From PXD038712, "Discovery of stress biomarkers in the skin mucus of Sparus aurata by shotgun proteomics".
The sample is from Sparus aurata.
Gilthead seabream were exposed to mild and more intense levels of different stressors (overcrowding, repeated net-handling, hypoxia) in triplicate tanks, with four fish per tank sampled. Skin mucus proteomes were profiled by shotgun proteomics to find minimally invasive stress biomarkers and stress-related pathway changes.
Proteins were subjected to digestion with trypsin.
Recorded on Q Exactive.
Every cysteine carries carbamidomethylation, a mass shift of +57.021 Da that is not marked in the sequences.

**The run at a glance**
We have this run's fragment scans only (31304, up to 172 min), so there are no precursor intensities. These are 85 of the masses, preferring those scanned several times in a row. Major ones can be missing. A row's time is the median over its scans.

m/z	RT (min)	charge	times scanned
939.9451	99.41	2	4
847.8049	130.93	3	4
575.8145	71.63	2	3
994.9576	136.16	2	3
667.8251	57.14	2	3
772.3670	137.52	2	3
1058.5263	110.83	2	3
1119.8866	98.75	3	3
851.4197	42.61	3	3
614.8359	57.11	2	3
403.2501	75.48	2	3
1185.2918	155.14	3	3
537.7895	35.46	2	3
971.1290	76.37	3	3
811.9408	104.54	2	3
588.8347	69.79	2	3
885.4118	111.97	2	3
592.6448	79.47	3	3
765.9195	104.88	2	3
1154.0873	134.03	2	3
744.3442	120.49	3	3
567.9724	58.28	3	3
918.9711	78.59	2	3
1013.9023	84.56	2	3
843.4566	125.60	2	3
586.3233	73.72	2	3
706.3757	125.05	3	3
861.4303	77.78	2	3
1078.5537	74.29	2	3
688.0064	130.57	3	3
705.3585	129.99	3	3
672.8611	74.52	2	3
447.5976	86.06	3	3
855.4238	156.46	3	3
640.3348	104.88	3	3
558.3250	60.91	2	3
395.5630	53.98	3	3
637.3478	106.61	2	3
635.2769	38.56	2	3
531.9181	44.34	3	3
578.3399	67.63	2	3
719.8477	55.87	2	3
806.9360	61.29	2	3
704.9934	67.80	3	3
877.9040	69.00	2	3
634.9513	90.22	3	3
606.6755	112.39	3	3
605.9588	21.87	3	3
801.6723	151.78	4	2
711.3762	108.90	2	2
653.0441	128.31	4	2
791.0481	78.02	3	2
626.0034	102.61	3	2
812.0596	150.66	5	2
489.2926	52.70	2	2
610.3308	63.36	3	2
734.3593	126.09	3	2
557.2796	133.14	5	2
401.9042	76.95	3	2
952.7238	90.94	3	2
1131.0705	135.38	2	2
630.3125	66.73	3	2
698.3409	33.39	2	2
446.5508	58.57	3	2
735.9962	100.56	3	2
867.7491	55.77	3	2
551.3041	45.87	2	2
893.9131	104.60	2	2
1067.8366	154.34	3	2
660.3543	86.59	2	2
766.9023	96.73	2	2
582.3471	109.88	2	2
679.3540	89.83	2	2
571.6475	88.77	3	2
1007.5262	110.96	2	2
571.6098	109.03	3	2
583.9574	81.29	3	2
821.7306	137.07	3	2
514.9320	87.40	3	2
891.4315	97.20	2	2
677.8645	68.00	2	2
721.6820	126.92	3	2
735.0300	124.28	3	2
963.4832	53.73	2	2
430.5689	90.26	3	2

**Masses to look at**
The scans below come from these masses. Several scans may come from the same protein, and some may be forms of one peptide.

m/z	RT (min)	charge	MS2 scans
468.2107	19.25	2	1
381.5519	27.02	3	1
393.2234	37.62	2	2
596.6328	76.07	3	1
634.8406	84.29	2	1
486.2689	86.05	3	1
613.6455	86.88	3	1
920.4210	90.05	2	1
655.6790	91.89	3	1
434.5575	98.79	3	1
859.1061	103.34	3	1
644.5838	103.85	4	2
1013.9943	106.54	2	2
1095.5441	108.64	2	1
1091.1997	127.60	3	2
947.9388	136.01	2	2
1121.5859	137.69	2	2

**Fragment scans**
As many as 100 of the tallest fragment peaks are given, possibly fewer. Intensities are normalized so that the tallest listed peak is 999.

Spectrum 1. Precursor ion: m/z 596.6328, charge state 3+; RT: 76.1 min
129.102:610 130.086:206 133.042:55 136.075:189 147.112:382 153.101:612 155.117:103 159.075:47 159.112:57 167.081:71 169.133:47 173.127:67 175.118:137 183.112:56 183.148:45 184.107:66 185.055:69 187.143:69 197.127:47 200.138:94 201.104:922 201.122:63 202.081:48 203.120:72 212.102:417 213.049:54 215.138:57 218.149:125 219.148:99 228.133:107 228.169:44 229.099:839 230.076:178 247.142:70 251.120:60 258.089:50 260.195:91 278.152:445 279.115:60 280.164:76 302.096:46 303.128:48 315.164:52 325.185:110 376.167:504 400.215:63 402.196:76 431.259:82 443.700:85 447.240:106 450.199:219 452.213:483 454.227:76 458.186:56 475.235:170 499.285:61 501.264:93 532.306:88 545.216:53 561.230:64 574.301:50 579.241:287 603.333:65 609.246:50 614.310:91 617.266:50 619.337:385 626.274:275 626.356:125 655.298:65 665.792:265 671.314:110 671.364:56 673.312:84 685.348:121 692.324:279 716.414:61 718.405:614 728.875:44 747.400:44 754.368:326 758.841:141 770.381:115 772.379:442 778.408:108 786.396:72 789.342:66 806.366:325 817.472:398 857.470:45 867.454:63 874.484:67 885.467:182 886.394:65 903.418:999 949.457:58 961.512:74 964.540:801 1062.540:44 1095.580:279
Fragment ions: 147.112 y1, 278.152 y2, 450.199 y4, 579.241 y5, 692.324 y6, 806.366 y7, 903.418 y8, 452.213 y8²⁺, 228.169 b2, 400.215 b4, 499.285 b5, 614.310 b6, 685.348 b7, 772.379 b8, 885.467 b9, 129.102 y1-H2O, 130.086 y1-NH3, 561.230 y5-H2O, 789.342 y7-NH3, 886.394 y8-NH3, 443.700 y8-NH3²⁺, 754.368 b8-H2O, 867.454 b9-H2O, 857.470 a9, 302.096 EGD internal, 325.185 LPN internal, 454.227 PNIE internal, 626.274 PNIEGD internal
Candidate: VKGDVDASLPNIEGDMK, probability 0.99
Protein: AHNAK nucleoprotein (AHNAK, A0A671VWS5)
Probably co-isolated: PMFVVSTNVAK (2+), giving 218.149 y2, 229.099 b2, 376.167 b3, 431.259 y4, 475.235 b4, 532.306 y5, 574.301 b5, 619.337 y6, 718.405 y7, 817.472 y8, 964.540 y9, 1095.580 y10

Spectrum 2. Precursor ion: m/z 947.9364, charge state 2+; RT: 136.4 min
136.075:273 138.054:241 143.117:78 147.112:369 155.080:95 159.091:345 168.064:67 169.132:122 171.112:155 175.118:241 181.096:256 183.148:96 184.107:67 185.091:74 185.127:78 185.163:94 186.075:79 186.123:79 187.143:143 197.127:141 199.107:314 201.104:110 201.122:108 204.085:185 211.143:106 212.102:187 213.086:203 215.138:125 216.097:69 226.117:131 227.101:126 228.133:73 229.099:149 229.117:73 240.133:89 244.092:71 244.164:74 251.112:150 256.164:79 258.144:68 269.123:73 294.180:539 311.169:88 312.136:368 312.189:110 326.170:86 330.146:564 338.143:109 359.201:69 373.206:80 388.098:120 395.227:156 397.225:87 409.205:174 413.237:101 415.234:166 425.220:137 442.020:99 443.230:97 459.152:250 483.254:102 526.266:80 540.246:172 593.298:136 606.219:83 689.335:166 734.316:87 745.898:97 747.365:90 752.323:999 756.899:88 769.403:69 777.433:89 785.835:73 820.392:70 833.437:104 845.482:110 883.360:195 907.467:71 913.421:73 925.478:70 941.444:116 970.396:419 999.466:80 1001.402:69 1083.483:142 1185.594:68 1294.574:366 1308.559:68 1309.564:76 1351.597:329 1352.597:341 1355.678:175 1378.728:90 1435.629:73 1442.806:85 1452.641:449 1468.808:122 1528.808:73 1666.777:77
Fragment ions: 147.112 y1, 294.180 y2, 409.205 y3, 540.246 y4, 752.323 y6, 883.360 y7, 970.396 y8, 1083.483 y9, 1294.574 y11, 1351.597 y12, 1452.641 y13, 1666.777 y15, 229.099 b2, 330.146 b3, 443.230 b4, 925.478 b9, 734.316 y6-H2O, 312.136 b3-H2O, 425.220 b4-H2O, 526.266 b5-H2O, 907.467 b9-H2O, 201.104 a2, 415.234 a4, 269.123 GPN internal, 312.189 PTI internal, 373.206 TITG internal, 413.237 PTIT internal, 459.152 PDMD internal, 606.219 PDMDF internal, 1352.597 y12 iso1
Candidate: MPTITGPNISMPDMDFK, probability 0.99
Protein: AHNAK nucleoprotein (AHNAK, A0A671VWS5)

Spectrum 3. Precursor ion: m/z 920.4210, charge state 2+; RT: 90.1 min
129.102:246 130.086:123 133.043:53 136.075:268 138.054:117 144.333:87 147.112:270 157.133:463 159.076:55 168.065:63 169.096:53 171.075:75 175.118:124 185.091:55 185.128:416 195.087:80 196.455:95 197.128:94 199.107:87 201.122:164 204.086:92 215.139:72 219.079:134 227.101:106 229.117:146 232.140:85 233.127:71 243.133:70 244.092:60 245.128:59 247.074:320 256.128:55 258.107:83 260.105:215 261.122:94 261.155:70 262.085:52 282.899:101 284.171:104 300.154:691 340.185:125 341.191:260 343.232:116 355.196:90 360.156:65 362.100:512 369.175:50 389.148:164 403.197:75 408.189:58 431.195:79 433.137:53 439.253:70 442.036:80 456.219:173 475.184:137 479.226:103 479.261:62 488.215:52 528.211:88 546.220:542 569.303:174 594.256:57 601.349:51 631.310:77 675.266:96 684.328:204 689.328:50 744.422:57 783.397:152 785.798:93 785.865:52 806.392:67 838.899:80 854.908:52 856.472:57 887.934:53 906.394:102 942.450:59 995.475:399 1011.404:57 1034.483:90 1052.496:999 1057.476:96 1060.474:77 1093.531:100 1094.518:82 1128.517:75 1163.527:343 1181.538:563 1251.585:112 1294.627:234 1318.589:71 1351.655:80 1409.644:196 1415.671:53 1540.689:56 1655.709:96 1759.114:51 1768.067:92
Fragment ions: 147.112 y1, 284.171 y2, 341.191 y3, 456.219 y4, 569.303 y5, 684.328 y6, 783.397 y7, 995.475 y9, 1052.496 y10, 1181.538 y11, 1294.627 y12, 1409.644 y13, 1540.689 y14, 1655.709 y15, 185.128 b2, 300.154 b3, 431.195 b4, 546.220 b5, 129.102 y1-H2O, 130.086 y1-NH3, 1034.483 y10-H2O, 1163.527 y11-H2O, 528.211 b5-H2O, 157.133 a2, 403.197 a4, 195.087 GH internal, 201.122 ID-CO internal, 215.139 IE-CO internal, 219.079 DM-CO internal, 229.117 ID internal, 243.133 IE internal, 247.074 DM internal, 360.156 IDM internal, 362.100 DMD internal, 369.175 GPDV internal, 475.184 IDMD internal
Candidate: AIDMDIEGPDVDIDGHK, probability 0.99
Protein: AHNAK nucleoprotein (AHNAK, A0A671VWS5)

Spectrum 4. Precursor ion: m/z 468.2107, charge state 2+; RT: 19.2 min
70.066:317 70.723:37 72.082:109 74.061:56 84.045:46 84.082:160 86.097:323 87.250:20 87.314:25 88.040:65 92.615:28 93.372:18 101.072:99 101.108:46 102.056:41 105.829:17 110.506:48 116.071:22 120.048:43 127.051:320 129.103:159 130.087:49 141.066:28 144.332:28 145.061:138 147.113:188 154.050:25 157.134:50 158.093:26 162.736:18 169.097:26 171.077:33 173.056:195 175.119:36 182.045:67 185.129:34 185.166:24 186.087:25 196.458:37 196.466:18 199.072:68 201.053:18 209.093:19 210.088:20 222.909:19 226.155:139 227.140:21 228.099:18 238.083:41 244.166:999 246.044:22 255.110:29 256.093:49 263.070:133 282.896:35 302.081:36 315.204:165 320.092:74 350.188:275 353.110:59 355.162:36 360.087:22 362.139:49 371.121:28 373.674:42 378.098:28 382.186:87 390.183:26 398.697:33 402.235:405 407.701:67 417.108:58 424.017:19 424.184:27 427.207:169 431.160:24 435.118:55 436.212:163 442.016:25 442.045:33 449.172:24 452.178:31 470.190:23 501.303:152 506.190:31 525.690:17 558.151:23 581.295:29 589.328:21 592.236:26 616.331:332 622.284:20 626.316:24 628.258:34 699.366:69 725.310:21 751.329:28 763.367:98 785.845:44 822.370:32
Fragment ions: 147.113 y1, 244.166 y2, 315.204 y3, 402.235 y4, 501.303 y5, 616.331 y6, 763.367 y7, 382.186 y7²⁺, 173.056 b2, 320.092 b3, 435.118 b4, 129.103 y1-H2O, 130.087 y1-NH3, 226.155 y2-H2O, 227.140 y2-NH3, 699.366 y7-CH4SO, 350.188 y7-CH4SO²⁺, 373.674 y7-NH3²⁺, 256.093 b3-CH4SO, 302.081 b3-H2O, 371.121 b4-CH4SO, 417.108 b4-H2O, 470.190 b5-CH4SO, 628.258 b7-CH4SO, 725.310 b8-CH4SO, 145.061 a2, 436.212 p-CH4SO²⁺, 169.097 AP internal, 263.070 DM(ox) internal, 362.139 M(ox)DV internal, 378.098 DM(ox)D internal, 449.172 M(ox)DVS internal, 70.066 imm P, 72.082 imm V, 84.082 imm K-NH3, 88.040 imm D, 101.108 imm K
Candidate: GDM(ox)DVSAPK, probability 0.99
Protein: AHNAK nucleoprotein (AHNAK, A0A671VWS5)

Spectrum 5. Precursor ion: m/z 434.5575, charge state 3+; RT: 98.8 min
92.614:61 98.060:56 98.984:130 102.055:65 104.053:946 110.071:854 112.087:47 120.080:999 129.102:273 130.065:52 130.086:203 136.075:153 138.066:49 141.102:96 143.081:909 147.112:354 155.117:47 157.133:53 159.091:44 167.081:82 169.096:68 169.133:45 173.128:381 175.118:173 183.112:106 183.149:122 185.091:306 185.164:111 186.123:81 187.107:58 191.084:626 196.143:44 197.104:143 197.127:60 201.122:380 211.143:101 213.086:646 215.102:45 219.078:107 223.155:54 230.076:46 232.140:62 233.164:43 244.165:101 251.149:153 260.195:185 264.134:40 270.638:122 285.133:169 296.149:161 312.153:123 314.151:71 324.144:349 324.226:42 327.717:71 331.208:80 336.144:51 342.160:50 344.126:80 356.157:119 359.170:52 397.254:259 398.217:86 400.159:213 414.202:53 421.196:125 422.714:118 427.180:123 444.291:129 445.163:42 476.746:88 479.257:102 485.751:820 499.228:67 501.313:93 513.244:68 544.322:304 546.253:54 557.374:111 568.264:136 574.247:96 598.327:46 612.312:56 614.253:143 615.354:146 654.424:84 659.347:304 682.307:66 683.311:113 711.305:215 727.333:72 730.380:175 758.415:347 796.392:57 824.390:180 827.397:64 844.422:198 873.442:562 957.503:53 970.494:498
Fragment ions: 147.112 y1, 260.195 y2, 397.254 y3, 544.322 y4, 659.347 y5, 758.415 y6, 873.442 y7, 970.494 y8, 485.751 y8²⁺, 201.122 b2, 129.102 y1-H2O, 130.086 y1-NH3, 476.746 y8-H2O²⁺, 183.112 b2-H2O, 314.151 b3-H2O, 173.128 a2, 185.091 PD-CO internal, 187.107 DV-CO internal, 191.084 SM-CO internal, 213.086 PD internal, 215.102 DV internal, 219.078 SM internal, 223.155 HL-CO internal, 251.149 HL internal, 285.133 FH internal, 312.153 PDV internal, 344.126 MPD internal, 398.217 FHL internal, 400.159 DFH internal, 427.180 PDVD internal, 499.228 VDFH internal, 513.244 DFHL internal, 574.247 PDVDF internal, 711.305 PDVDFH internal, 104.053 imm M, 110.071 imm H, 120.080 imm F
Candidate: ISMPDVDFHLK, probability 0.99
Protein: AHNAK nucleoprotein (AHNAK, A0A671VWS5)
Probably co-isolated: HWPFNVINDNTRPK (4+), giving 244.165 y2, 324.144 b2, 421.196 b3, 501.313 y4, 568.264 b4, 615.354 y5, 682.307 b5, 730.380 y6, 844.422 y7, 957.503 y8

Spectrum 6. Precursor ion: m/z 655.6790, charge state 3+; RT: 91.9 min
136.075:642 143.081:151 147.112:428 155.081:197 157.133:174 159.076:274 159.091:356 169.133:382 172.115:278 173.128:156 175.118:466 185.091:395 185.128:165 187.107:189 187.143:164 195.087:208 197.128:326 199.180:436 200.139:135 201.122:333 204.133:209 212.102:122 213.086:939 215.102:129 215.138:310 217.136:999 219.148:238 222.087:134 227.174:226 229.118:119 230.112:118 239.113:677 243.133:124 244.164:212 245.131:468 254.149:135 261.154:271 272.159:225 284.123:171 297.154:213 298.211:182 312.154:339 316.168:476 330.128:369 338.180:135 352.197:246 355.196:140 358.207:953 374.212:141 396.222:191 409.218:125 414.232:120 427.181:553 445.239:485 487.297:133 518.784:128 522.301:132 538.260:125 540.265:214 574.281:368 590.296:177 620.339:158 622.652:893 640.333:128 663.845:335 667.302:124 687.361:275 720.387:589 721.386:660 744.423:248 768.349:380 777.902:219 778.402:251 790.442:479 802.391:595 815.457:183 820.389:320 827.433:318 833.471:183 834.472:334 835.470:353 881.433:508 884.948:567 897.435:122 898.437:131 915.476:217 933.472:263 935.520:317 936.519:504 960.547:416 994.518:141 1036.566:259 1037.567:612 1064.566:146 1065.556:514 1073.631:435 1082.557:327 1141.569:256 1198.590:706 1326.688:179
Fragment ions: 147.112 y1, 204.133 y2, 261.154 y3, 358.207 y4, 445.239 y5, 574.281 y6, 687.361 y7, 802.391 y8, 915.476 y9, 1141.569 y11, 1198.590 y12, 1326.688 y13, 663.845 y13²⁺, 720.387 y14²⁺, 777.902 y15²⁺, 827.433 y16²⁺, 884.948 y17²⁺, 933.472 y18²⁺, 622.652 y18³⁺, 197.128 b2, 312.154 b3, 187.107 y2-NH3, 169.133 a2, 212.102 PGG internal, 284.123 GPE internal, 330.128 DVD internal, 414.232 DIKG internal, 427.181 PDVD internal, 540.265 PDVDI internal, 778.402 y15²⁺ iso1
Candidate: VPDVDIKGPEIDIESPGGK, probability 0.99
Protein: AHNAK nucleoprotein (AHNAK, A0A671VWS5)

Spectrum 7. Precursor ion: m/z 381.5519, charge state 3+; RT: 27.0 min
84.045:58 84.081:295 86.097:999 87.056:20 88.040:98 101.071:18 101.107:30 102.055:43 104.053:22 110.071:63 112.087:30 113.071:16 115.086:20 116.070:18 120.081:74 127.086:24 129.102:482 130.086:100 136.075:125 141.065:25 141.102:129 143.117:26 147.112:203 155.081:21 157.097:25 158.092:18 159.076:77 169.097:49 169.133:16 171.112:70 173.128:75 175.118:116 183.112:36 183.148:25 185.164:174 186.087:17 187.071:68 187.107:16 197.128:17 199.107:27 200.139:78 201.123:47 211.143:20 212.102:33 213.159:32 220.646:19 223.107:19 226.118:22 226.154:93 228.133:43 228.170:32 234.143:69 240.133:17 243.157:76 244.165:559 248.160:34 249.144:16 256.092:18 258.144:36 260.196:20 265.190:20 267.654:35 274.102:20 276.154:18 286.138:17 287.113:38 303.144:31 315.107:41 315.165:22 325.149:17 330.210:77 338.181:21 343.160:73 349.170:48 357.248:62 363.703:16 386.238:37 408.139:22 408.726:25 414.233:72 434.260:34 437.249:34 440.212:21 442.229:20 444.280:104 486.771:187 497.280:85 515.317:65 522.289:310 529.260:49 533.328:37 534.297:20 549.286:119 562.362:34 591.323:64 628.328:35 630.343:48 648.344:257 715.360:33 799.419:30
Fragment ions: 147.112 y1, 244.165 y2, 357.248 y3, 444.280 y4, 515.317 y5, 630.343 y6, 522.289 y10²⁺, 228.170 b2, 414.233 b4, 628.328 b6, 129.102 y1-H2O, 130.086 y1-NH3, 226.154 y2-H2O, 211.143 b2-NH3, 199.107 b4-NH3²⁺, 386.238 a4, 256.092 DAS-H2O internal, 274.102 DAS internal, 286.138 GEV internal, 315.165 KGE internal, 84.045 imm E-H2O, 84.081 imm K-NH3, 86.097 imm L/I, 88.040 imm D, 101.107 imm K, 102.055 imm E
Candidate: VKGEVDASLPK, probability 0.98
Protein: AHNAK nucleoprotein (AHNAK, A0A671VWS5)

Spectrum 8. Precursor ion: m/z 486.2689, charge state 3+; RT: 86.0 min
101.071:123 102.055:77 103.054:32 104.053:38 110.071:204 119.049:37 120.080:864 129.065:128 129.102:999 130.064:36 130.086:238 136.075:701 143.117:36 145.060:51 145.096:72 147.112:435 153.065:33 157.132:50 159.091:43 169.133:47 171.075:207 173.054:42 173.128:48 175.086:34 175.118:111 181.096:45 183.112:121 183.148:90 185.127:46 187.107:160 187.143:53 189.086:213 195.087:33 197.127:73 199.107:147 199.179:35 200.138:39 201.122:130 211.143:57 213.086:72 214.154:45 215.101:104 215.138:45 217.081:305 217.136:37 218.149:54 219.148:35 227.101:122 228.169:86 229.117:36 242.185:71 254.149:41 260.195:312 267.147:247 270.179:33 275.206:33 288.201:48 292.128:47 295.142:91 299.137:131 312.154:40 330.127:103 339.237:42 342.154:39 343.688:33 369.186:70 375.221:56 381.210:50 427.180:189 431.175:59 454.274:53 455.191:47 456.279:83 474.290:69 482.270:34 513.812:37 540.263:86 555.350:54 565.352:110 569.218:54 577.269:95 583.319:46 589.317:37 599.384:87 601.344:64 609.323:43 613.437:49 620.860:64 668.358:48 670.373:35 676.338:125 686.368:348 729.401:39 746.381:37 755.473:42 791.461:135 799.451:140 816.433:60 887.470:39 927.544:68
Fragment ions: 147.112 y1, 260.195 y2, 375.221 y3, 474.290 y4, 589.317 y5, 686.368 y6, 343.688 y6²⁺, 799.451 y7, 927.544 y8, 513.812 y9²⁺, 620.860 y11²⁺, 217.081 b2, 431.175 b4, 129.102 y1-H2O, 130.086 y1-NH3, 242.185 y2-H2O, 456.279 y4-H2O, 668.358 y6-H2O, 189.086 a2, 312.154 PDV internal, 330.127 DVD internal, 339.237 KLP internal, 427.180 PDVD internal, 540.263 PDVDI internal
Candidate: TDVDVKLPDVDIK, probability 0.99
Protein: AHNAK nucleoprotein (AHNAK, A0A671VWS5)

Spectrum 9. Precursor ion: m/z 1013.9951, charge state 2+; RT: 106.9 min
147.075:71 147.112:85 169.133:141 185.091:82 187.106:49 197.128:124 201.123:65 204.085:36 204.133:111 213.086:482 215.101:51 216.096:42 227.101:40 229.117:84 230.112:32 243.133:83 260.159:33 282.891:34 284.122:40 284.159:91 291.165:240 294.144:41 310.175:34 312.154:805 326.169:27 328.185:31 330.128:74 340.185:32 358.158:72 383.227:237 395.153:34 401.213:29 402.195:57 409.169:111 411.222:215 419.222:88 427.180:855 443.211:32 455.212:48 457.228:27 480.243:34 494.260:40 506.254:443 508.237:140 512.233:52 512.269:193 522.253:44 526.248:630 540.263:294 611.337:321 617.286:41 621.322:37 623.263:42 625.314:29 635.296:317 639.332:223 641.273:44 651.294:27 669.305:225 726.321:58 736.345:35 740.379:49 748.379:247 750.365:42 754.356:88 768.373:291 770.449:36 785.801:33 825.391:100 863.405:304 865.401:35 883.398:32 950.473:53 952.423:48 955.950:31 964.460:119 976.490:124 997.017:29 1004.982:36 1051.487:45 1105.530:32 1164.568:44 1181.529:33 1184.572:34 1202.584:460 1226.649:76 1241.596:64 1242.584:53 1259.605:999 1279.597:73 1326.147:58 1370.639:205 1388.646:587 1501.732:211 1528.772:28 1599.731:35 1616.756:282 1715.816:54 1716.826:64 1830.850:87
Fragment ions: 147.112 y1, 204.133 y2, 291.165 y3, 419.222 y4, 506.254 y5, 635.296 y6, 748.379 y7, 863.405 y8, 976.490 y9, 1105.530 y10, 1202.584 y11, 1259.605 y12, 1388.646 y13, 1501.732 y14, 1616.756 y15, 1715.816 y16, 1830.850 y17, 964.460 y18²⁺, 197.128 b2, 312.154 b3, 411.222 b4, 526.248 b5, 639.332 b6, 768.373 b7, 825.391 b8, 1051.487 b10, 1164.568 b11, 1279.597 b12, 187.106 y2-NH3, 401.213 y4-H2O, 402.195 y4-NH3, 617.286 y6-H2O, 1184.572 y11-H2O, 1241.596 y12-H2O, 1242.584 y12-NH3, 1370.639 y13-H2O, 1599.731 y15-NH3, 955.950 y18-NH3²⁺, 294.144 b3-H2O, 508.237 b5-H2O, 621.322 b6-H2O, 750.365 b7-H2O, 169.133 a2, 284.159 a3, 383.227 a4, 611.337 a6, 740.379 a7, 1004.982 p-H2O²⁺, 185.091 PD-CO internal, 201.123 DI-CO internal, 213.086 PD internal, 215.101 DV internal, 216.096 SQ internal, 227.101 PE internal, 229.117 DI internal, 243.133 IE internal, 284.122 EGP internal, 328.185 VDI internal, 330.128 DVD internal, 340.185 PEI internal, 358.158 DIE internal, 427.180 PDVD internal, 443.211 DVDI internal, 455.212 PEID internal, 457.228 VDIE internal, 540.263 PDVDI internal, 669.305 PDVDIE internal, 1716.826 y16 iso1
Candidate: VPDVDIEGPEIDIESQSGK, probability 0.99
Protein: AHNAK nucleoprotein (AHNAK, A0A671VWS5)

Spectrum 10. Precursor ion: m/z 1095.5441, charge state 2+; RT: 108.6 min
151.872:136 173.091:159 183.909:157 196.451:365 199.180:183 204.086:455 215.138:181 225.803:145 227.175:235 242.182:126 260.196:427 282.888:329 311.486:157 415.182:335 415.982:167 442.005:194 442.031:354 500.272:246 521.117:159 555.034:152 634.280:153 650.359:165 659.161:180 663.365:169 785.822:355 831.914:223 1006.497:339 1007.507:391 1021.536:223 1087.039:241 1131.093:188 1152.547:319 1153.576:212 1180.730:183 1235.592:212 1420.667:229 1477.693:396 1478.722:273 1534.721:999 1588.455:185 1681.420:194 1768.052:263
Fragment ions: 260.196 y2, 1152.547 y10, 1477.693 y13, 1534.721 y14, 831.914 y15²⁺, 415.182 b4, 1153.576 b11, 215.138 a2, 1087.039 p-NH3²⁺
Candidate: IEGDLKGPEVDIEGSEFDIK, probability 0.90
Protein: AHNAK nucleoprotein (AHNAK, A0A671VWS5)

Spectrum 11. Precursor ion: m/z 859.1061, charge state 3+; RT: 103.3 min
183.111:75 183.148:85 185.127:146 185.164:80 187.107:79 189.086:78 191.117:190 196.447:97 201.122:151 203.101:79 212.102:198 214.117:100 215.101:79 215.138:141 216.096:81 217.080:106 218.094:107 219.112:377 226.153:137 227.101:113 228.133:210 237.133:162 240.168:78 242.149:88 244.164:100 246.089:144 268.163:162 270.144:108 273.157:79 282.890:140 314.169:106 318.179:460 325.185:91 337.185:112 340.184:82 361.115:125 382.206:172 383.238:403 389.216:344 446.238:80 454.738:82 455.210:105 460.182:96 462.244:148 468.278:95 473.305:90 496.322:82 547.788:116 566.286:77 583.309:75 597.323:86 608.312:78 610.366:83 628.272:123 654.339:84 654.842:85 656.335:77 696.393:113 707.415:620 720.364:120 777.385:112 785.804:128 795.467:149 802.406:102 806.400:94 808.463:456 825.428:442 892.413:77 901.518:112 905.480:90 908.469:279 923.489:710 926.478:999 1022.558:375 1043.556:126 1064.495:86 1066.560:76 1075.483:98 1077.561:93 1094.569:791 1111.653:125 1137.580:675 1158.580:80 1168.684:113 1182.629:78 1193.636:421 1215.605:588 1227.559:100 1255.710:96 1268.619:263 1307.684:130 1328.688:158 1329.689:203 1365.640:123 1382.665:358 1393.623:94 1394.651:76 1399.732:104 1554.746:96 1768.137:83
Fragment ions: 383.238 y3, 496.322 y4, 610.366 y5, 707.415 y6, 808.463 y7, 923.489 y8, 462.244 y8²⁺, 1022.558 y9, 1137.580 y10, 1268.619 y11, 1382.665 y12, 226.153 b2, 468.278 b4, 583.309 b5, 696.393 b6, 825.428 b7, 926.478 b8, 1094.569 b10, 547.788 b10²⁺, 1193.636 b11, 597.323 b11²⁺, 1307.684 b12, 654.339 b12²⁺, 777.385 b14²⁺, 905.480 y8-H2O, 1365.640 y12-NH3, 1215.605 y22-NH3²⁺, 337.185 b3-H2O, 566.286 b5-NH3, 340.184 b6-NH3²⁺, 908.469 b8-H2O, 454.738 b8-H2O²⁺, 187.107 DV-CO internal, 189.086 DT-CO internal, 212.102 PN internal, 214.117 VN internal, 215.101 DV internal, 217.080 DT internal, 218.094 NM-CO internal, 227.101 PE internal, 228.133 NI internal, 237.133 HV internal, 246.089 NM internal, 268.163 PAV internal, 270.144 TPA internal, 325.185 PNI internal, 361.115 NMD internal, 382.206 PAVN internal, 455.210 PEID internal, 460.182 VNMD internal, 628.272 PAVNMD internal, 654.842 b12²⁺ iso1
Candidate: KPEIDIETPAVNMDVDTPNIHVK, probability 0.99
Protein: AHNAK nucleoprotein (AHNAK, A0A671VWS5)

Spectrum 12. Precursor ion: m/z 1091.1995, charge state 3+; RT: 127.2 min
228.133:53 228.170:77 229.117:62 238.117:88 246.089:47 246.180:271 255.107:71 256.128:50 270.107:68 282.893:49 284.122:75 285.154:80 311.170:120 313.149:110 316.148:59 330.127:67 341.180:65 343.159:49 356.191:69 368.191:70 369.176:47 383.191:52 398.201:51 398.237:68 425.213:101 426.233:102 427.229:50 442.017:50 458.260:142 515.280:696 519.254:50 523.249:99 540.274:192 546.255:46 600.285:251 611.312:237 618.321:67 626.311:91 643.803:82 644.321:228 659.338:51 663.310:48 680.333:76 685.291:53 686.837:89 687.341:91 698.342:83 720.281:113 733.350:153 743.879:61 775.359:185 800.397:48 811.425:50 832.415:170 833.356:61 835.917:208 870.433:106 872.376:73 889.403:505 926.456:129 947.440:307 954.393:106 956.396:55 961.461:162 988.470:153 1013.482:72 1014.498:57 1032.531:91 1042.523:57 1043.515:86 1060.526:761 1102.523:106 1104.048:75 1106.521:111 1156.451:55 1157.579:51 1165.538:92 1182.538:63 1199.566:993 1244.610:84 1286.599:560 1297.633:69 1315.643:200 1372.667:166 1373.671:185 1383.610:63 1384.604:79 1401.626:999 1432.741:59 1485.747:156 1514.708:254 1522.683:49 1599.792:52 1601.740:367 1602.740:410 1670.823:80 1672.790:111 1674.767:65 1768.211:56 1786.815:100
Fragment ions: 246.180 y2, 458.260 y4, 515.280 y5, 644.321 y6, 775.359 y7, 889.403 y8, 988.470 y9, 1102.523 y10, 1199.566 y11, 600.285 y11²⁺, 1286.599 y12, 643.803 y12²⁺, 1401.626 y13, 1514.708 y14, 1601.740 y15, 1672.790 y16, 1786.815 y17, 1106.521 y22²⁺, 228.170 b2, 618.321 b6, 733.350 b7, 832.415 b8, 947.440 b9, 1060.526 b10, 1157.579 b11, 1244.610 b12, 1315.643 b13, 1372.667 b14, 686.837 b14²⁺, 1485.747 b15, 1599.792 b16, 800.397 b16²⁺, 1670.823 b17, 835.917 b17²⁺, 626.311 y6-H2O, 872.376 y8-NH3, 1182.538 y11-NH3, 1383.610 y13-H2O, 1384.604 y13-NH3, 1042.523 b10-H2O, 1297.633 b13-H2O, 870.433 b18-H2O²⁺, 1032.531 a10, 228.133 LN internal, 229.117 DL internal, 238.117 PSA-H2O internal, 246.089 NM internal, 256.128 PSA internal, 270.107 GPD internal, 284.122 EGP internal, 285.154 GLN internal, 311.170 PNV internal, 313.149 PSAG internal, 316.148 SID internal, 330.127 DVD internal, 356.191 AGLN internal, 369.176 GPDV internal, 398.201 SPNV internal, 425.213 PNVN internal, 426.233 PSAGL internal, 540.274 PSAGLN internal, 685.291 PNVNME internal, 687.341 b14²⁺ iso1, 1373.671 b14 iso1, 1602.740 y15 iso1
Candidate: VKGEGFDVDLPSAGLNASIDSPNVNMEGPDVK, probability 0.99
Protein: AHNAK nucleoprotein (AHNAK, A0A671VWS5)

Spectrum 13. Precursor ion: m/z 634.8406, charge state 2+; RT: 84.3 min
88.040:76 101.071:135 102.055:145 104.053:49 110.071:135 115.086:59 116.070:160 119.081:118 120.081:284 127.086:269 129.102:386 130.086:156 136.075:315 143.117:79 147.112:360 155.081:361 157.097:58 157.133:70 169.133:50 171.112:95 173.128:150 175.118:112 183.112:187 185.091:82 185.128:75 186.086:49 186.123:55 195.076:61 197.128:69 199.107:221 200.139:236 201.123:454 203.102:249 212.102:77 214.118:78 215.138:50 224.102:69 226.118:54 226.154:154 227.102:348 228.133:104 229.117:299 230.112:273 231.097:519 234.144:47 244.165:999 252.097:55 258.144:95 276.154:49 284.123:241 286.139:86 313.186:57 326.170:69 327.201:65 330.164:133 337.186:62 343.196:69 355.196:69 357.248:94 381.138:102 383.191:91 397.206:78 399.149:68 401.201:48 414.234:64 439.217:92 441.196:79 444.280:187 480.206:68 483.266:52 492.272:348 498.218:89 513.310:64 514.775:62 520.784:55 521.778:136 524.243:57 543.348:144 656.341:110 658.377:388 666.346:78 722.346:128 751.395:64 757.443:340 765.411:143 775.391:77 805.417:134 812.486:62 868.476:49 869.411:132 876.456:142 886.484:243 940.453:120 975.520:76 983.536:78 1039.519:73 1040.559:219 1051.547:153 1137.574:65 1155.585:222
Fragment ions: 147.112 y1, 244.165 y2, 357.248 y3, 444.280 y4, 543.348 y5, 658.377 y6, 757.443 y7, 886.484 y8, 983.536 y9, 492.272 y9²⁺, 1040.559 y10, 520.784 y10²⁺, 1155.585 y11, 229.117 b2, 286.139 b3, 383.191 b4, 129.102 y1-H2O, 130.086 y1-NH3, 226.154 y2-H2O, 868.476 y8-H2O, 483.266 y9-H2O²⁺, 1137.574 y11-H2O, 201.123 a2, 258.144 a3, 355.196 a4, 284.123 GPE internal, 326.170 PEV internal, 399.149 DGPE internal, 401.201 VDVS internal, 441.196 PEVD internal, 88.040 imm D, 102.055 imm E
Candidate: IDGPEVDVSLPK, probability 0.99
Protein: AHNAK nucleoprotein (AHNAK, A0A671VWS5)

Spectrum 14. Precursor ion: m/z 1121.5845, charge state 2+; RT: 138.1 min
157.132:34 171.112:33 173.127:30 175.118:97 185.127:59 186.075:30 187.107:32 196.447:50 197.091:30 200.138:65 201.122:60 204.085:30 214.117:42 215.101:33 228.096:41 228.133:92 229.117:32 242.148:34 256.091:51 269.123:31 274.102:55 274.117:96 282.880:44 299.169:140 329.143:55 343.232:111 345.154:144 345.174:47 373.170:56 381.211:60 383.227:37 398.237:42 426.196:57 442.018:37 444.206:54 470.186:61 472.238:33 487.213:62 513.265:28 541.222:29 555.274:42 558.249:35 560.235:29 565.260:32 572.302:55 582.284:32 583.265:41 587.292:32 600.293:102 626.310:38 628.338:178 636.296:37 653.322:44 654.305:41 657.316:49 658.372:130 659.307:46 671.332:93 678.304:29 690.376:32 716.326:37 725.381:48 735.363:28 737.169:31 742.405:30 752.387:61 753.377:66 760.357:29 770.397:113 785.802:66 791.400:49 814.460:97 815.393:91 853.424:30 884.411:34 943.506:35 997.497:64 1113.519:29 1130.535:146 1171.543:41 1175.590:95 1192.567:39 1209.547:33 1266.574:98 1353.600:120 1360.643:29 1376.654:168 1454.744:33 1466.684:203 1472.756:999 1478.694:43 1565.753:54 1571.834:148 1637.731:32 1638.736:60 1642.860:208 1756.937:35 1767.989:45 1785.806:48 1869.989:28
Fragment ions: 343.232 y3, 658.372 y6, 814.460 y8, 943.506 y9, 1175.590 y11, 1472.756 y14, 1571.834 y15, 1642.860 y16, 1869.989 y18, 274.102 b3, 373.170 b4, 487.213 b5, 600.293 b6, 671.332 b7, 770.397 b8, 1454.744 y14-H2O, 256.091 b3-H2O, 470.186 b5-NH3, 582.284 b6-H2O, 583.265 b6-NH3, 653.322 b7-H2O, 654.305 b7-NH3, 752.387 b8-H2O, 753.377 b8-NH3, 345.174 a4, 572.302 a6, 742.405 a8, 299.169 NIA internal, 329.143 DVN internal, 398.237 VNIA internal, 659.307 PTVTME internal
Candidate: GTDVNIAVPTVTMEGVSIDPVK, probability 0.99
Protein: AHNAK nucleoprotein (AHNAK, A0A671VWS5)

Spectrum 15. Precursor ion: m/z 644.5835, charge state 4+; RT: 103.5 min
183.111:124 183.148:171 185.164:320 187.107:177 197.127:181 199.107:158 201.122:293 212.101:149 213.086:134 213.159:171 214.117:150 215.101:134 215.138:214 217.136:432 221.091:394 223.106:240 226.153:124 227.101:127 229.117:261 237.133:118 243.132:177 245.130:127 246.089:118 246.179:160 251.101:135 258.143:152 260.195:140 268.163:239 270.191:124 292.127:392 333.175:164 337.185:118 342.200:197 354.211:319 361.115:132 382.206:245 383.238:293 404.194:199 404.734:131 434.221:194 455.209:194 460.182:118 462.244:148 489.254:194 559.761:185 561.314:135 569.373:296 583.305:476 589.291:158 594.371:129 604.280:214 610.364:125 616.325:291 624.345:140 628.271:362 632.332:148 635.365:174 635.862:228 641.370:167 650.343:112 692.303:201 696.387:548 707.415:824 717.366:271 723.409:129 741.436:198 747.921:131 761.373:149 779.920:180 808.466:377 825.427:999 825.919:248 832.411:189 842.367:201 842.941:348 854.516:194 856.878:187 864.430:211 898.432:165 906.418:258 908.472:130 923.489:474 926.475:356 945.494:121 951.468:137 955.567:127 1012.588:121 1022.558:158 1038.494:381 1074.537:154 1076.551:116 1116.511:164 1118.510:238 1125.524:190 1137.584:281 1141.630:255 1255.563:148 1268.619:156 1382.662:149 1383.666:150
The same neutral mass as scan 11, in a different charge state and at about the same time. The peaks in common include scan 11's y6, y7, y8, y8²⁺, y9, y10, y11 and y12.
Fragment ions: 246.179 y2, 383.238 y3, 610.364 y5, 707.415 y6, 354.211 y6²⁺, 808.466 y7, 404.734 y7²⁺, 923.489 y8, 462.244 y8²⁺, 1022.558 y9, 1137.584 y10, 1268.619 y11, 1382.662 y12, 226.153 b2, 583.305 b5, 696.387 b6, 825.427 b7, 926.475 b8, 337.185 b3-H2O, 908.472 b8-H2O, 1076.551 b10-H2O, 268.163 PAV internal, 342.200 IDI internal, 361.115 NMD internal, 382.206 PAVN internal, 455.209 PEID internal, 460.182 VNMD internal, 561.314 PNIHV internal, 628.271 PAVNMD internal, 1383.666 y12 iso1
Candidate: KPEIDIETPAVNMDVDTPNIHVK, probability 0.99
Protein: AHNAK nucleoprotein (AHNAK, A0A671VWS5)

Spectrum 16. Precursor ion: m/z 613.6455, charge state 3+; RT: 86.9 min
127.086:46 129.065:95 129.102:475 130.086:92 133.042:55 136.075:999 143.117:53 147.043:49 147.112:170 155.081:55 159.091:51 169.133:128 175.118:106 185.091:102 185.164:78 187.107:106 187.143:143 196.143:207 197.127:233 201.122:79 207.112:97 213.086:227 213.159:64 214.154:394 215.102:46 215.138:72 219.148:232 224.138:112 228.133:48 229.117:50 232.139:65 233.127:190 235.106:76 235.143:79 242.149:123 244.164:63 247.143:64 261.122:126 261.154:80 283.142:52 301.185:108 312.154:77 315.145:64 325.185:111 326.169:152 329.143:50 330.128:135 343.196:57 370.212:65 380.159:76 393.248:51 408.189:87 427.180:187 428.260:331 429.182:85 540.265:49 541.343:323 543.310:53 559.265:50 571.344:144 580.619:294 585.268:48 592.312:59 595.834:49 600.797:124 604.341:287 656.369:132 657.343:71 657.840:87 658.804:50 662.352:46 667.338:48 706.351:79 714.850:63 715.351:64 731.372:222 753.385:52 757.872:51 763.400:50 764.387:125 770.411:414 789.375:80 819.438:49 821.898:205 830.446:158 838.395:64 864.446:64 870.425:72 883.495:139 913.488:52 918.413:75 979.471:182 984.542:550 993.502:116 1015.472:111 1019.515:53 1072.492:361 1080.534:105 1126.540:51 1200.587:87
Fragment ions: 147.112 y1, 244.164 y2, 301.185 y3, 543.310 y5, 789.375 y7, 918.413 y8, 1015.472 y9, 1072.492 y10, 1200.587 y11, 600.797 y11²⁺, 657.343 y12²⁺, 714.850 y13²⁺, 764.387 y14²⁺, 821.898 y15²⁺, 870.425 y16²⁺, 580.619 y16³⁺, 197.127 b2, 312.154 b3, 129.102 y1-H2O, 130.086 y1-NH3, 838.395 b16-NH3²⁺, 169.133 a2, 657.840 y12²⁺ iso1, 715.351 y13²⁺ iso1
Candidate: VPDVDIKGPEMDIEGPK, probability 0.99
Protein: AHNAK nucleoprotein (AHNAK, A0A671VWS5)
Probably co-isolated: VFDTTAAELMK (2+), giving 247.143 b2, 662.352 y6, 763.400 y7, 864.446 y8, 979.471 y9, 1126.540 y10

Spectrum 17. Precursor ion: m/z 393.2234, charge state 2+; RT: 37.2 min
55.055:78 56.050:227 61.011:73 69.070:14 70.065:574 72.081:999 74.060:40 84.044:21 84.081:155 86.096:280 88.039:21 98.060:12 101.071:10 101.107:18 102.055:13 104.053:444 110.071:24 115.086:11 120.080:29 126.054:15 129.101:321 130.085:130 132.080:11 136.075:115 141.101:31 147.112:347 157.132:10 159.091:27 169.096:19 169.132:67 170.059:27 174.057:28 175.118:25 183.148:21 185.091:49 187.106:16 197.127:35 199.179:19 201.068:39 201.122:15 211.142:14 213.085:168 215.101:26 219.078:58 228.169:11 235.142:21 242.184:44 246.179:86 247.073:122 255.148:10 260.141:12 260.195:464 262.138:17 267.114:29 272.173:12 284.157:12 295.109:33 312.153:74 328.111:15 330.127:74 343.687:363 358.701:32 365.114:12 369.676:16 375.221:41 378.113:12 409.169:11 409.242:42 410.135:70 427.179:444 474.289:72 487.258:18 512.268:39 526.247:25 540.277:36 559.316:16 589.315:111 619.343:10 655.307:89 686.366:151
Compared with scan 16, this peptide measures about 1053.48 Da lighter. Shared peaks include that scan's b2, b3 and y1. Shifted by that mass, divided by the ion's charge: scan 16's y16²⁺ to 343.687 (y6²⁺ here).
Fragment ions: 147.112 y1, 260.195 y2, 375.221 y3, 474.289 y4, 589.315 y5, 686.366 y6, 343.687 y6²⁺, 197.127 b2, 312.153 b3, 526.247 b5, 129.101 y1-H2O, 130.085 y1-NH3, 242.184 y2-H2O, 169.132 a2, 284.157 a3, 185.091 PD-CO internal, 187.106 DV-CO internal, 213.085 PD internal, 215.101 DV internal, 330.127 DVD internal, 427.179 PDVD internal, 70.065 imm P, 72.081 imm V, 84.081 imm K-NH3, 86.096 imm L/I, 88.039 imm D, 101.107 imm K
Candidate: VPDVDIK, probability 0.99
Protein: AHNAK nucleoprotein (AHNAK, A0A671VWS5)

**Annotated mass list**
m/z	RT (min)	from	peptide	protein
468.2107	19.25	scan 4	GDM(ox)DVSAPK	AHNAK
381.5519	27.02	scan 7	VKGEVDASLPK	AHNAK
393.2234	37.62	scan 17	VPDVDIK	AHNAK
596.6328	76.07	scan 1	VKGDVDASLPNIEGDMK	AHNAK
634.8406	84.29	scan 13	IDGPEVDVSLPK	AHNAK
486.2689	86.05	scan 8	TDVDVKLPDVDIK	AHNAK
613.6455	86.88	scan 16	VPDVDIKGPEMDIEGPK	AHNAK
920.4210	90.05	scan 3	AIDMDIEGPDVDIDGHK	AHNAK
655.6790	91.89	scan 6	VPDVDIKGPEIDIESPGGK	AHNAK
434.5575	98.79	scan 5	ISMPDVDFHLK	AHNAK
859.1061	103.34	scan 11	KPEIDIETPAVNMDVDTPNIHVK	AHNAK
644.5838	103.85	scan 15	KPEIDIETPAVNMDVDTPNIHVK	AHNAK
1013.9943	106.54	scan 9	VPDVDIEGPEIDIESQSGK	AHNAK
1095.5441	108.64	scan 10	IEGDLKGPEVDIEGSEFDIK	AHNAK
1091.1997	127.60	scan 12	VKGEGFDVDLPSAGLNASIDSPNVNMEGPDVK	AHNAK
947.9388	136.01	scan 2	MPTITGPNISMPDMDFK	AHNAK
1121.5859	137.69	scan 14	GTDVNIAVPTVTMEGVSIDPVK	AHNAK

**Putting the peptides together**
- Scans 1, 2, 3, 4, 5, 6, 7, 8, 9, 10, 11, 12, 13, 14, 15, 16 and 17: 16 peptides of AHNAK nucleoprotein (AHNAK, A0A671VWS5). These scans cover residues 1841-1857, 2040-2056, 2073-2092, 2127-2139, 2252-2258, 3512-3522, 3716-3732, 3770-3788, 4056-4072, 4651-4661, 4960-4978, 5411-5422, 6004-6012, 6085-6106, 6185-6207 and 6233-6264 of its 6582 residues.